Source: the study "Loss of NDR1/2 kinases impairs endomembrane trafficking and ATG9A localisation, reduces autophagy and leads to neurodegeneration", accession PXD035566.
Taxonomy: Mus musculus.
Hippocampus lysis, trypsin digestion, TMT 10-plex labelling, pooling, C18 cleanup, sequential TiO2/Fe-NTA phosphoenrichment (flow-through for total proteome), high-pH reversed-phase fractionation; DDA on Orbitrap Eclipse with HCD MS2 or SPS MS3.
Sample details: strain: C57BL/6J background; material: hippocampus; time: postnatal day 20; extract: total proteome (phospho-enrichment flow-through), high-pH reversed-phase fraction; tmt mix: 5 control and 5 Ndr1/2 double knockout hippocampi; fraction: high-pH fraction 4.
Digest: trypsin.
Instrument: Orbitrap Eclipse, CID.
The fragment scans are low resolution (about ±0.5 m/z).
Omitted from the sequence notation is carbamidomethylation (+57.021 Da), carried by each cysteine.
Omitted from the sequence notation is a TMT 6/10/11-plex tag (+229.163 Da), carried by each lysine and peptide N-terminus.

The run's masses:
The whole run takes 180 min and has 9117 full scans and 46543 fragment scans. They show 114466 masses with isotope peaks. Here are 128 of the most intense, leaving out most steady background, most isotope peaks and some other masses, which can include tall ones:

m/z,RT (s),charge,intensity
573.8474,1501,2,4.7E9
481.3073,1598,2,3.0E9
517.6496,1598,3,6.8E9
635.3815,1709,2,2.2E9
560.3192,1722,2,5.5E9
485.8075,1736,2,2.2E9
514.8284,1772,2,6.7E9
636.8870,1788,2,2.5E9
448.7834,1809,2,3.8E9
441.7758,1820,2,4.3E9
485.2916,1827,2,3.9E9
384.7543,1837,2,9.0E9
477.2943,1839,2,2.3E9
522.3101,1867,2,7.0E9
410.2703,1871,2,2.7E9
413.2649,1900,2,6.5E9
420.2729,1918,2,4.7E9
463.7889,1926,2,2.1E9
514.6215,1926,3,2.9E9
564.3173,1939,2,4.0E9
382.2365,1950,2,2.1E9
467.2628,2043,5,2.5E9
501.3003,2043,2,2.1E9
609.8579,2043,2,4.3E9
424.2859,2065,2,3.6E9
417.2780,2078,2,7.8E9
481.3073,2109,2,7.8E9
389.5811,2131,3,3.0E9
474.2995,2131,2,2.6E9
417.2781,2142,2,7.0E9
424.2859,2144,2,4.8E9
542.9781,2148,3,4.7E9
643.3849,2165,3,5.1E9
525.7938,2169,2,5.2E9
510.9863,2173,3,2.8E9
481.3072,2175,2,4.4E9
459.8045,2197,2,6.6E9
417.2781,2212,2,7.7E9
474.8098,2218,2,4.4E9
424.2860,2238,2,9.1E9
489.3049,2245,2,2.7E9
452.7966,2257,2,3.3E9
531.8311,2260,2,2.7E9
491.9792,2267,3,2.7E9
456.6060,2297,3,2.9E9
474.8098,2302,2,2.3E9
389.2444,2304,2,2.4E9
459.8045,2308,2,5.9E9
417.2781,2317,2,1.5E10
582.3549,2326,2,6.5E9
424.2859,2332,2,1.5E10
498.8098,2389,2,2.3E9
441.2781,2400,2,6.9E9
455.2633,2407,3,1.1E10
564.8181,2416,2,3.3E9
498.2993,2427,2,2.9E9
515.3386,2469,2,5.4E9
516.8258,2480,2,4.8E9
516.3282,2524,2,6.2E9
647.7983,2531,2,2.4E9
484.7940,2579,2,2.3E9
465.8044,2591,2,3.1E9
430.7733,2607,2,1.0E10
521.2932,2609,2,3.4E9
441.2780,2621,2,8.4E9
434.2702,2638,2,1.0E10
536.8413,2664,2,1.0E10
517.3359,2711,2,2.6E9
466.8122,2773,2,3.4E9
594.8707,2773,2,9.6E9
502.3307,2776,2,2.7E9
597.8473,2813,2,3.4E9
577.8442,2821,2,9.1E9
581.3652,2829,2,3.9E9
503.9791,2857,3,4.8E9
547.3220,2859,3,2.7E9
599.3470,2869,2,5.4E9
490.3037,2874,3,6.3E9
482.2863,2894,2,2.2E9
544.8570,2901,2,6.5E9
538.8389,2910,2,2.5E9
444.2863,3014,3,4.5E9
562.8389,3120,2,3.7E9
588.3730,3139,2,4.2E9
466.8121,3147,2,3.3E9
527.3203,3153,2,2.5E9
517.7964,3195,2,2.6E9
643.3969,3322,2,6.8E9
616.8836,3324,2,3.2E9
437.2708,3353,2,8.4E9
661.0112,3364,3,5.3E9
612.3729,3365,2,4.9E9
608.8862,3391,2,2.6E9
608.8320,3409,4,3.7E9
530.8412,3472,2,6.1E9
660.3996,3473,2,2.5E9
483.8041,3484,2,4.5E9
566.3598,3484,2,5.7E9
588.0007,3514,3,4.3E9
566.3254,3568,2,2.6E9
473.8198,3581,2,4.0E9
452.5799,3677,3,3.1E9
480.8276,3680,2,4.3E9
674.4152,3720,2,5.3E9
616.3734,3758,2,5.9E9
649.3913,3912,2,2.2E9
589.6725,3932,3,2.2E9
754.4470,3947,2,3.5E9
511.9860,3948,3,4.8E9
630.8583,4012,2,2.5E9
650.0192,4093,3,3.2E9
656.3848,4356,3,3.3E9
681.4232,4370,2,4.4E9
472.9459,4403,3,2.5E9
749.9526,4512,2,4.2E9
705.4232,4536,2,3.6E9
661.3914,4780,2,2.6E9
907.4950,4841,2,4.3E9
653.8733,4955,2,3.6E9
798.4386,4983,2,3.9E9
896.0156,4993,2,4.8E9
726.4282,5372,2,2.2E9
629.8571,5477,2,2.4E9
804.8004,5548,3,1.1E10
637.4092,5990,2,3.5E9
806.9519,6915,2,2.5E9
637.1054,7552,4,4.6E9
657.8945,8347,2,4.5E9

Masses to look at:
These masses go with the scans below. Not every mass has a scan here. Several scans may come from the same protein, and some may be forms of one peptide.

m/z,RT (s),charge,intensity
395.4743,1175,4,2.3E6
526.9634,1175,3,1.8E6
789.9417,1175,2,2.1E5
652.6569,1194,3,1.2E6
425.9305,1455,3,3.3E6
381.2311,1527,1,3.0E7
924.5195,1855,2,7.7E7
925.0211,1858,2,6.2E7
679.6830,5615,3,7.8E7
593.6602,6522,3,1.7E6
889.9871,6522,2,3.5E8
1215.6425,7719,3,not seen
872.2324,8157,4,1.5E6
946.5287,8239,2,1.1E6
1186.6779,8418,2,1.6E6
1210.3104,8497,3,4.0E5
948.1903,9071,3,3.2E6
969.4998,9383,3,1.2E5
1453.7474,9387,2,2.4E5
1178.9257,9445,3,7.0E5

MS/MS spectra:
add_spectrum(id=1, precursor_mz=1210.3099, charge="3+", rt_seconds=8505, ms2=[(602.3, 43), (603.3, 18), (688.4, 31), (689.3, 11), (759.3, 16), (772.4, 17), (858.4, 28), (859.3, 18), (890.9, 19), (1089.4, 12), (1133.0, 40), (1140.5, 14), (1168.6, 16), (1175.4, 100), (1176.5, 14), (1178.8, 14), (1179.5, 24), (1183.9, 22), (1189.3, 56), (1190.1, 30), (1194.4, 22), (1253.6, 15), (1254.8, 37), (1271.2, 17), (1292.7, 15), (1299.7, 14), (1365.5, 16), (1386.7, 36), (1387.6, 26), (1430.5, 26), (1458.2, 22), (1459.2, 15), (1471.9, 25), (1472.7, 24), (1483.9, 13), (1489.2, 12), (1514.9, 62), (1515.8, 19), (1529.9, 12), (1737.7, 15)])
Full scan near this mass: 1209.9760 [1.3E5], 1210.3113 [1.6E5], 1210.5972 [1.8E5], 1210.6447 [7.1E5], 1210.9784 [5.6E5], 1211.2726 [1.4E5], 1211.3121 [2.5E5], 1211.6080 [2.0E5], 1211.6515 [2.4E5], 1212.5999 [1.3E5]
Fragment annotation:
602.3  y3+
603.3  y3+ 13C
688.4  b4+
689.3  b4+ 13C
759.3  b5+
772.4  y5+
858.4  b6+
859.3  b6+ 13C
890.9  b15++
1089.4  y8+
1133.0  b19++
1140.5  b9+
1179.5  y19-H2O++
1189.3  b20++
1253.6  b10+
1365.5  y10+
1386.7  y23++
1458.2  b25++
Sequence: ETIDAVPNAIPGRTDIELEIYGMEGIPEK
Certainty: high, 90%

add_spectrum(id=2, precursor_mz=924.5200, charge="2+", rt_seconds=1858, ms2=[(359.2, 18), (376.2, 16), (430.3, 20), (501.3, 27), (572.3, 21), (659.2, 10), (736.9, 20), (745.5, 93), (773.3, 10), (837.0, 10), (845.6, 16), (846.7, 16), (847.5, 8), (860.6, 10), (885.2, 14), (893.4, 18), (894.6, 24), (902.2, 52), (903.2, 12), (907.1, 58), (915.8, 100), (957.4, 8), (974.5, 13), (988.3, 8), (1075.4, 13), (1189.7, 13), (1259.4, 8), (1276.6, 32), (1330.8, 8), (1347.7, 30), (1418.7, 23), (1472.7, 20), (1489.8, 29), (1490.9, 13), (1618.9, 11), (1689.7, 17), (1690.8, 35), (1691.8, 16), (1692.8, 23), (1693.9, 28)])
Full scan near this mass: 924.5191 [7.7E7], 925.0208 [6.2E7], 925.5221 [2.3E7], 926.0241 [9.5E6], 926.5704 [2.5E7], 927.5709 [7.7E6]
Fragment annotation:
359.2  b1+
376.2  y1+
430.3  b2+
501.3  b3+
572.3  b4+
659.2  b5+
745.5  y12++
773.3  b6+
860.6  y5+
915.8  precursor-H2O++
957.4  y6-NH3+
974.5  y6+
988.3  b8+
1189.7  y8+
1276.6  y9+
1330.8  y10-NH3+
1347.7  y10+
1418.7  y11+
1472.7  b12+
1489.8  y12+
1490.9  y12+ 13C
Sequence: EAAASNTNTLNRK
Certainty: very high, 99%

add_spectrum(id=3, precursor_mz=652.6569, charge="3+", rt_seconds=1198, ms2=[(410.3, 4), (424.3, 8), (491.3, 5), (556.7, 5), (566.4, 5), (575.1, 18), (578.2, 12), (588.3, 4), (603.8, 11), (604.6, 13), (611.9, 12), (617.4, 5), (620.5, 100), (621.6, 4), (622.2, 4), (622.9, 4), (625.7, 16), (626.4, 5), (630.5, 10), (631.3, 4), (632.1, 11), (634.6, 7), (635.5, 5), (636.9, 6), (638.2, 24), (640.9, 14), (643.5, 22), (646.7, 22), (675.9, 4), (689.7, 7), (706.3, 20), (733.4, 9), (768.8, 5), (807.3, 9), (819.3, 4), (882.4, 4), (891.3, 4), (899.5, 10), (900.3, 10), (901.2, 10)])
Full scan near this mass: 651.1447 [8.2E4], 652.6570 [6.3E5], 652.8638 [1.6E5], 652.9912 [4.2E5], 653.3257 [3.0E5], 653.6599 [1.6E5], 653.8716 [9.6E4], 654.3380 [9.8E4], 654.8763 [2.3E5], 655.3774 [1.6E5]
Fragment annotation:
424.3  b6++
491.3  y5+
575.1  b9++
578.2  y6+
625.7  b10++
646.7  precursor-H2O+++
689.7  b12++
706.3  y8+
733.4  b13++ or y16-H2O++
768.8  b14++
807.3  y9+
Sequence: SRTGSESSQTGASATSGR
Certainty: very high, 99%

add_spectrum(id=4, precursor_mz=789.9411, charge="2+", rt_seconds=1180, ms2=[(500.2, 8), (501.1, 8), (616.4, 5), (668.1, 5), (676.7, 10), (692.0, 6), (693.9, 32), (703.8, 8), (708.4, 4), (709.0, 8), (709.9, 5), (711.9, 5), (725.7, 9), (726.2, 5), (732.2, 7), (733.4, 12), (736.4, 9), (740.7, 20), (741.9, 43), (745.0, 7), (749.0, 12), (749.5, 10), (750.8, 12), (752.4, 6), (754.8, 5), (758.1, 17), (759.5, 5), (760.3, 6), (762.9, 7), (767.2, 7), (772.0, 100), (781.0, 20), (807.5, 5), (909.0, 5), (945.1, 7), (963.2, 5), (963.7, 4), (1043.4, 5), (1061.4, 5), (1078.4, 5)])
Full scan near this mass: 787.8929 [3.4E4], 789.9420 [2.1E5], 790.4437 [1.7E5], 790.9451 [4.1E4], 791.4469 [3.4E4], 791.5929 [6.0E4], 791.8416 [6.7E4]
Fragment annotation:
501.1  b2+
616.4  b3+
693.9  b10-H2O++
733.4  y6-NH3+
772.0  b4+
781.0  precursor-H2O++
807.5  y7+
1061.4  y9-NH3+
1078.4  y9+
Sequence: RDDRGPPQRPR
Certainty: high, 90%

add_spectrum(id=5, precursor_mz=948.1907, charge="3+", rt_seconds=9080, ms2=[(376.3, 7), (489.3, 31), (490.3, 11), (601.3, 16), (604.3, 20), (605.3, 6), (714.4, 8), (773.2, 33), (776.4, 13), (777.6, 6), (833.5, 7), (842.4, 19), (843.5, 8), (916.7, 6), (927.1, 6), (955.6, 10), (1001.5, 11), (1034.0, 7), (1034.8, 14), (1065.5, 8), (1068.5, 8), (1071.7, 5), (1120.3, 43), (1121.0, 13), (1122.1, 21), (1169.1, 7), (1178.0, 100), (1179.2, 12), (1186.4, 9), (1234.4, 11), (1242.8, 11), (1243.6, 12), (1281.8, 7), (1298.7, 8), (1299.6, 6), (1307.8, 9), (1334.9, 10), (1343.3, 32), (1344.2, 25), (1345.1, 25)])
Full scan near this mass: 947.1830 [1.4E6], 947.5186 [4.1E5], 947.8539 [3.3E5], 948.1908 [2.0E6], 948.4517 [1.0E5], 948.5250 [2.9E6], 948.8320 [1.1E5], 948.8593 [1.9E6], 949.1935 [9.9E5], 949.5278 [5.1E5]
Fragment annotation:
376.3  y1+
489.3  y2+
490.3  y2+ 13C
601.3  b3+
604.3  y3+
605.3  y3+ 13C
714.4  b4+
773.2  y11++
776.4  y5+
777.6  y5+ 13C
842.4  b5+
843.5  b5+ 13C
955.6  b6+
1001.5  y15++
1034.0  b15++
1065.5  y16++
1068.5  b7+
1120.3  b17++
1122.1  y17++
1178.0  b18++
1186.4  y18++
1234.4  b19++ or y19-NH3++
1242.8  y19++
1281.8  b9-NH3+
1298.7  b9+
1299.6  b9+ 13C
Sequence: ELELQILTEPIRSWEGDDIK
Certainty: very high, 99%

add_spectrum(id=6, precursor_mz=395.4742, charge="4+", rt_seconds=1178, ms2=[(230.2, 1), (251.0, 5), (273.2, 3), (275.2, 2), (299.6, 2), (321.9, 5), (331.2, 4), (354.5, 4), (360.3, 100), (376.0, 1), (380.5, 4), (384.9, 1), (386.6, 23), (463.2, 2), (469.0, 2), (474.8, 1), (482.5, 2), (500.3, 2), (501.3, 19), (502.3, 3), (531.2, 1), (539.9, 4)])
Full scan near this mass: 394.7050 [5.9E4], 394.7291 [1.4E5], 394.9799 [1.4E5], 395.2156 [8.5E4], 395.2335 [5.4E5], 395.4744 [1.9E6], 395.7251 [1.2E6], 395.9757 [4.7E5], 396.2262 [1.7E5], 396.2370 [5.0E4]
Fragment annotation:
360.3  y9+++
386.6  b4++
501.3  b2+
502.3  b2+ 13C
539.9  y9++
Sequence: RDDRGPPQRPR
Certainty: high, 90%

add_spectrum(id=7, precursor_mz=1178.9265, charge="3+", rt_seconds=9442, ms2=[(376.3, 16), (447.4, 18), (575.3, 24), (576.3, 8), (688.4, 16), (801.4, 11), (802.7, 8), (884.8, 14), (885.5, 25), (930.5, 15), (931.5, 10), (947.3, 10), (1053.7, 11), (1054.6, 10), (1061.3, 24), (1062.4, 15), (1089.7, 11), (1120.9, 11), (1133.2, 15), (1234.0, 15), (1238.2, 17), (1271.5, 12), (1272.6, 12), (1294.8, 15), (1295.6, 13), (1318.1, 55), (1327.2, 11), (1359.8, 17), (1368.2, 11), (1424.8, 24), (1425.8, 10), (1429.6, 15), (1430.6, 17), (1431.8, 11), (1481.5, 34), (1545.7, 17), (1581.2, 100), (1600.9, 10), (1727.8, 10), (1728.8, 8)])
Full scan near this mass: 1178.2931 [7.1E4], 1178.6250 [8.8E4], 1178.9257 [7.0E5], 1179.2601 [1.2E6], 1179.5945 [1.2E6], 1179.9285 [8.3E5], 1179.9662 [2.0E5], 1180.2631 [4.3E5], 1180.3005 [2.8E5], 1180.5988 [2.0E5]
Fragment annotation:
376.3  y1+
447.4  y2+
575.3  y3+
576.3  y3+ 13C
688.4  y4+
801.4  y5+
930.5  y6+
931.5  y6+ 13C
947.3  b6+
1053.7  y17++
1061.3  b7+
1062.4  b7+ 13C
1271.5  b9+
1272.6  b9+ 13C
1294.8  y22++
1429.6  b11+
1727.8  b14+
1728.8  b14+ 13C
Sequence: CDQDAQNPLSAGLQGACLM[+15.9949]ETVELLQAK
Certainty: high, 90%

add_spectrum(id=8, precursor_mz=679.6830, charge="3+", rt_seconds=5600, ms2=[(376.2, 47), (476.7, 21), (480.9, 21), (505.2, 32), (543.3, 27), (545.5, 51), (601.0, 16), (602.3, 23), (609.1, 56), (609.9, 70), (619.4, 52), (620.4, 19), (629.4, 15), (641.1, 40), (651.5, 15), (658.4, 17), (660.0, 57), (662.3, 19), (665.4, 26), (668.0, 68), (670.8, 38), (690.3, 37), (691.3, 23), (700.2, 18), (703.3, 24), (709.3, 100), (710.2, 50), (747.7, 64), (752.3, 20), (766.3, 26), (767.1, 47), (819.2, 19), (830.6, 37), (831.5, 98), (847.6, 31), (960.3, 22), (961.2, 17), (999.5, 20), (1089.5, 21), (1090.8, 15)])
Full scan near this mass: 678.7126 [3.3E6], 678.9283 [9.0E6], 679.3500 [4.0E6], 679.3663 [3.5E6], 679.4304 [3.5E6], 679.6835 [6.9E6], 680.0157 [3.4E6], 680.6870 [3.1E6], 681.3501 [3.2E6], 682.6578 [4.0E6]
Fragment annotation: nothing assigned
Sequence: none found

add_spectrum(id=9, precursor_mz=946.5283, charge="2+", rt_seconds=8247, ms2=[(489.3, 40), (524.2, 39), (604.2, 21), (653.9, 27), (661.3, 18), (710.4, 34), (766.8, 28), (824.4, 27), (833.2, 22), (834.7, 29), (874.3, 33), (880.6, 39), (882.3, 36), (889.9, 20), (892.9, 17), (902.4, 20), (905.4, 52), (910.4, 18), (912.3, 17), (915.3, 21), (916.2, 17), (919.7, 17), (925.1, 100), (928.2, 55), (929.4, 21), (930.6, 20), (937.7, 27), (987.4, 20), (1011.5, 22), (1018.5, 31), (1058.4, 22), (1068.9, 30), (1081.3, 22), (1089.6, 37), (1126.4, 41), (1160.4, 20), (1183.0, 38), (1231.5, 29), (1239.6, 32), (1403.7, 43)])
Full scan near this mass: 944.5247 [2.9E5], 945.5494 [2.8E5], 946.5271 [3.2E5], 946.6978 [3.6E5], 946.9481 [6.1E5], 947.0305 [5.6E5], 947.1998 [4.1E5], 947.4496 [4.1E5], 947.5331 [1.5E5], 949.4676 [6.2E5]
Fragment annotation:
489.3  y2+
604.2  y3+
661.3  y4+
874.3  y7+
905.4  b6+
937.7  precursor-H2O++
987.4  y8+
1018.5  b7+
1058.4  y9+
1089.6  b8+
1160.4  b9+
1231.5  b10+
1403.7  b12+
Sequence: EAFQEALAAAGDKL
Certainty: very high, 99%

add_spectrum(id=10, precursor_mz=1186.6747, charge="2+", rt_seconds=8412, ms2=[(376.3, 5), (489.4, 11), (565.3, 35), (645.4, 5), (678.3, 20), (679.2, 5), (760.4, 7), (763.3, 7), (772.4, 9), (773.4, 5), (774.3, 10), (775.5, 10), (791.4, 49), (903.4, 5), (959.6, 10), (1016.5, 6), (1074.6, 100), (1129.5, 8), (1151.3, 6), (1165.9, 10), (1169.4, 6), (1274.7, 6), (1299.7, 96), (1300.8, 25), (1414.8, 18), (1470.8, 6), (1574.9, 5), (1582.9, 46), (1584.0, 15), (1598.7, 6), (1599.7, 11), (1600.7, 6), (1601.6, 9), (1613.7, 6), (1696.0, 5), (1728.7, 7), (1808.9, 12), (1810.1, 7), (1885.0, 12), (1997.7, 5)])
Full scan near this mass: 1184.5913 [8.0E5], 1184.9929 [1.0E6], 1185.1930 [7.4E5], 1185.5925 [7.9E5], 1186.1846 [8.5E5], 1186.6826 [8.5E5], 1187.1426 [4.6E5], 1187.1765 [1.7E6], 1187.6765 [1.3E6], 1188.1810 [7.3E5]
Fragment annotation:
376.3  y1+
645.4  y4+
760.4  y5+
1808.9  b14-H2O+
1810.1  b14-H2O+ 13C
Sequence: VQTQLNTEQLIDDVVAK
Certainty: low, 60%
Runners-up: NVSNQWVTLQHLSFLK (very low, 15%); another sequence or form (very low, 25%)

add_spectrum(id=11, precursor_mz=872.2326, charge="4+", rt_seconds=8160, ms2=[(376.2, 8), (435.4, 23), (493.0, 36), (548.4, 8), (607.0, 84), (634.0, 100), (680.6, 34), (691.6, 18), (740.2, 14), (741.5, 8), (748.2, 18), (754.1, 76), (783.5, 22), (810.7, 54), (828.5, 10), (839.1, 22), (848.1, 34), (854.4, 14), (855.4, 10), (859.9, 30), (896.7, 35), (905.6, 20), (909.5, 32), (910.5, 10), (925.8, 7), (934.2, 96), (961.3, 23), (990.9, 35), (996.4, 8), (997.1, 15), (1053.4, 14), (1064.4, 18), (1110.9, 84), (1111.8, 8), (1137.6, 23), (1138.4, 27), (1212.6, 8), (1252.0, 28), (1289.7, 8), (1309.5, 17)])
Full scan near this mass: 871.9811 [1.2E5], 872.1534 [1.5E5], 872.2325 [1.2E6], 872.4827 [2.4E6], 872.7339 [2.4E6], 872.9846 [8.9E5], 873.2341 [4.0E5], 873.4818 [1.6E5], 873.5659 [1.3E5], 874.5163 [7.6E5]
Fragment annotation:
376.2  y1+
435.4  b6++
493.0  b7++
548.4  y3+
607.0  b9++
634.0  y7++
680.6  b10++
691.6  y8++
748.2  y9++
754.1  b11++
783.5  y10++
810.7  b12++
839.1  b13++
848.1  y11++
859.9  b19+++
896.7  b14++
905.6  y12++
909.5  y6+
910.5  y6+ 13C
934.2  y13++
961.3  b15++
990.9  y14++
996.4  b16++
1053.4  b17++ or y24+++
1064.4  y15++
1110.9  b18++
1137.6  y16++
1212.6  b9+
1252.0  y18++
1289.7  b19++
1309.5  y19++
Sequence: VLRGVDDLDFFIGDEAIDKPTYATK
Certainty: very high, 99%

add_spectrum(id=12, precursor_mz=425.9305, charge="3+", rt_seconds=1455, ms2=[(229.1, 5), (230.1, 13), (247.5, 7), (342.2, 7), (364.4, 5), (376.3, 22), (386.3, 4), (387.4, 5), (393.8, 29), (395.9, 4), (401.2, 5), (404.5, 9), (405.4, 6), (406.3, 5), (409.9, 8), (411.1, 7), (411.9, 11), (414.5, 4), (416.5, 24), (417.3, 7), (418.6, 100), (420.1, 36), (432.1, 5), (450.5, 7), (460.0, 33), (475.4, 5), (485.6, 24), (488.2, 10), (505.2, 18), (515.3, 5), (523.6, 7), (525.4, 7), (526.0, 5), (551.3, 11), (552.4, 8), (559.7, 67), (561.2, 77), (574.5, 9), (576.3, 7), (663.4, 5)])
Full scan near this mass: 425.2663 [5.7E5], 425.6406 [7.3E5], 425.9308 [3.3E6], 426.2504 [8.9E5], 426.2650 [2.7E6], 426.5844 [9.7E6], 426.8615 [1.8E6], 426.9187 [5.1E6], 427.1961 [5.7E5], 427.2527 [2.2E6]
Fragment annotation:
376.3  y1+
420.1  precursor-H2O+++
485.6  b2+
488.2  y2-NH3+
505.2  y2+
576.3  y3+
663.4  y4+
Sequence: RVQSAEK
Certainty: very high, 99%

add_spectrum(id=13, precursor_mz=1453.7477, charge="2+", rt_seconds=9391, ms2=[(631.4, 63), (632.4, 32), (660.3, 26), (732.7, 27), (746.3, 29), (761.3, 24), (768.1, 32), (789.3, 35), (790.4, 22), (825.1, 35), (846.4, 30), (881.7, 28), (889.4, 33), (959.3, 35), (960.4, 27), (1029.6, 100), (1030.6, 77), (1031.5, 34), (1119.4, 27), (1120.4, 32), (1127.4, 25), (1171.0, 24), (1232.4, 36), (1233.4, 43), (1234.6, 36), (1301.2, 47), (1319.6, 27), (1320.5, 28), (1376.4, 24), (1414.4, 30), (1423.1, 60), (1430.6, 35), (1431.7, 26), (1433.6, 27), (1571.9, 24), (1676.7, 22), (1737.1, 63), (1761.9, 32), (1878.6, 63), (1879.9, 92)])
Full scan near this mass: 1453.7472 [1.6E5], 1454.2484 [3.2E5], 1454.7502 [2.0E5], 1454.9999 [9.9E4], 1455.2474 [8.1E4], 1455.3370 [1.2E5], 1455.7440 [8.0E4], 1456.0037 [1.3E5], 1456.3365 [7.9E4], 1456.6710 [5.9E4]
Fragment annotation:
631.4  y4+
632.4  y4+ 13C
660.3  b4+
746.3  y5+
761.3  a5+
789.3  b5+
790.4  b5+ 13C
846.4  b6+
959.3  b7+
960.4  b7+ 13C
1029.6  y8+
1030.6  y8+ 13C
1119.4  b8+
1232.4  b9+
1319.6  b10+
1320.5  b10+ 13C
1430.6  b11-NH3+
1431.7  b11-NH3+ 13C
Sequence: TEAEEGLCLSQPSMDGILDAIAK
Certainty: high, 90%

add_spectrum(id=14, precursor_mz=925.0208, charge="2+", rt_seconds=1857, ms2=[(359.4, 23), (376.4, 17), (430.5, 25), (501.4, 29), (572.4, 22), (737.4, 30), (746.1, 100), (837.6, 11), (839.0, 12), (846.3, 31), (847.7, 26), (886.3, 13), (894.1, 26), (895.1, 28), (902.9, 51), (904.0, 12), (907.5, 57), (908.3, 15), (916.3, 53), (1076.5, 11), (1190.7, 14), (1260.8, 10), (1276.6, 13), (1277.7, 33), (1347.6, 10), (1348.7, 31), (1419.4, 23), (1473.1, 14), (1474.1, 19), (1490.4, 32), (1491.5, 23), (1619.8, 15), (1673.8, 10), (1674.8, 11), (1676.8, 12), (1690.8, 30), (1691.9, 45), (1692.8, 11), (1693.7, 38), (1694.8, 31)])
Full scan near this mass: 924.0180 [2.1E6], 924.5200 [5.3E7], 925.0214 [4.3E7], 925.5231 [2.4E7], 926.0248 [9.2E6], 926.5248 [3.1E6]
Fragment annotation:
359.4  b1+
376.4  y1+
430.5  b2+
501.4  b3+
572.4  b4+
1473.1  b12+ or y12-NH3+
Sequence: EAAASNTNTLNRK isolated at M+1
Certainty: low, 45%
Runners-up: EAAASNTN[+0.9840]TLNRK (very low, 5%); another sequence or form (low, 50%)

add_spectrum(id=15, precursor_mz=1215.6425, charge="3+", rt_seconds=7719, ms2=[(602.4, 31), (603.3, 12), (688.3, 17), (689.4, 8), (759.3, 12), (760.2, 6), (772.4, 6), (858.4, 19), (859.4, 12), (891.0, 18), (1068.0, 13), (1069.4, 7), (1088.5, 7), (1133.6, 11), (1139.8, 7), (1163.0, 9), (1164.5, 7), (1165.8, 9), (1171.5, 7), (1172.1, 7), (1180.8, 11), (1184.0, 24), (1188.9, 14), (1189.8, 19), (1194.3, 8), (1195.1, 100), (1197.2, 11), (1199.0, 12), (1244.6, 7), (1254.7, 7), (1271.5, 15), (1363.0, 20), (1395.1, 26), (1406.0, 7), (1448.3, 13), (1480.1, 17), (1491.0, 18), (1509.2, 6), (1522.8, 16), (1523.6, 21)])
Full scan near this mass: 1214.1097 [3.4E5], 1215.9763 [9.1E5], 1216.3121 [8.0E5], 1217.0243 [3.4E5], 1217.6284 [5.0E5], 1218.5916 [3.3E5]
Relative to scan 1, the neutral mass is about 16.00 Da heavier. Recurring here: that scan's b4+, b5+, b6+, b15++, y3+ and y5+.
Fragment annotation:
602.4  y3+
603.3  y3+ 13C
688.3  b4+
689.4  b4+ 13C
759.3  b5+
760.2  b5+ 13C
772.4  y5+
858.4  b6+
859.4  b6+ 13C
891.0  b15++
1068.0  b18++
1069.4  b8+
1088.5  y8-NH3+
Sequence: ETIDAVPNAIPGRTDIELEIYGM[+15.9949]EGIPEK
Certainty: high, 90%

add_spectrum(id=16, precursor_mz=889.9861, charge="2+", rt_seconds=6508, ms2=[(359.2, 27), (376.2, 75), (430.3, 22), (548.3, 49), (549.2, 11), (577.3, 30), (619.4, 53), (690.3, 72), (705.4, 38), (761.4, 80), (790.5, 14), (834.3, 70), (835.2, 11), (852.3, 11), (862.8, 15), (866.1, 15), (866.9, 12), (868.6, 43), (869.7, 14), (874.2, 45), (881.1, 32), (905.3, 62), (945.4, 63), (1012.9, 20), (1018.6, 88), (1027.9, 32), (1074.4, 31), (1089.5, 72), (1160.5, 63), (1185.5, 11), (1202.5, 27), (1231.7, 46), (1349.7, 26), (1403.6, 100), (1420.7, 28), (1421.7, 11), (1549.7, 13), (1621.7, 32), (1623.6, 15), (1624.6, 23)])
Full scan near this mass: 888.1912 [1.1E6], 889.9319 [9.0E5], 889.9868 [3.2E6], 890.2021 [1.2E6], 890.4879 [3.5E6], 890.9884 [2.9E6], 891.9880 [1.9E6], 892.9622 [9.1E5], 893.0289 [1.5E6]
Relative to scan 9, the neutral mass is about 113.08 Da lighter. The peaks in common include that scan's b6+, b7+, b8+, b9+, b10+ and b12+. Moved by the same mass: scan 9's y2+ to 376.2 (y1+ here), y4+ to 548.3 (y3+ here), y7+ to 761.4 (y6+ here), y8+ to 874.2 (y7+ here), y9+ to 945.4 (y8+ here).
Fragment annotation:
359.2  b1+
376.2  y1+
430.3  b2+
548.3  y3+
577.3  b3+
619.4  y4+
690.3  y5+
705.4  b4+
761.4  y6+
834.3  b5+
835.2  b5+ 13C
874.2  y7+
881.1  precursor-H2O++
905.3  b6+
945.4  y8+
1018.6  b7+
1074.4  y9+
1089.5  b8+
1160.5  b9+
1185.5  y10-NH3+
1202.5  y10+
1231.7  b10+
1349.7  y11+
1403.6  b12+
1420.7  y12+
1421.7  y12+ 13C
Sequence: EAFQEALAAAGDK
Certainty: very high, 99%

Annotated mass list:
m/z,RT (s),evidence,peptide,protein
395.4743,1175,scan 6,RDDRGPPQRPR,Eif4b
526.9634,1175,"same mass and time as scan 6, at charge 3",RDDRGPPQRPR,Eif4b
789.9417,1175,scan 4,RDDRGPPQRPR,Eif4b
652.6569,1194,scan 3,SRTGSESSQTGASATSGR,Eif4b
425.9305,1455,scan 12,RVQSAEK,Mast1 (or a close relative)
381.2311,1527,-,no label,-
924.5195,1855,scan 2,EAAASNTNTLNRK,Cacng8
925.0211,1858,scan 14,EAAASNTNTLNRK isolated at M+1 (only a guess),"Cacng8, if the peptide is right"
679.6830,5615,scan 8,no label,-
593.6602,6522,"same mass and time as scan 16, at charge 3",EAFQEALAAAGDK,Txn
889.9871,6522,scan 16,EAFQEALAAAGDK,Txn
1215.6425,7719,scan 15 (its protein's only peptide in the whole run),ETIDAVPNAIPGRTDIELEIYGM[+15.9949]EGIPEK,Znf207 (rests on one peptide)
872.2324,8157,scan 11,VLRGVDDLDFFIGDEAIDKPTYATK,Actr3b
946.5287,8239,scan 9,EAFQEALAAAGDKL,Txn
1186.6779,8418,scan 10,VQTQLNTEQLIDDVVAK (uncertain),"Fyttd1, if the peptide is right"
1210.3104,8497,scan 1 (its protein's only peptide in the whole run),ETIDAVPNAIPGRTDIELEIYGMEGIPEK,Znf207 (rests on one peptide)
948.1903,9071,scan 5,ELELQILTEPIRSWEGDDIK,Arhgef7
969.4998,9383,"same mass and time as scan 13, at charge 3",TEAEEGLCLSQPSMDGILDAIAK,Exoc3
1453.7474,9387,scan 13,TEAEEGLCLSQPSMDGILDAIAK,Exoc3
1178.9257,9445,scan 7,CDQDAQNPLSAGLQGACLM[+15.9949]ETVELLQAK,Dctn2

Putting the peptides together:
- Scans 3, 4 and 6: 2 peptides of Eukaryotic translation initiation factor 4B (Eif4b, Q8BGD9). These scans cover residues 323-333 and 418-435 of its 611 residues.
- Scans 9 and 16: 2 peptides of Thioredoxin (Txn, P10639). These scans cover residues 9-22 of its 105 residues.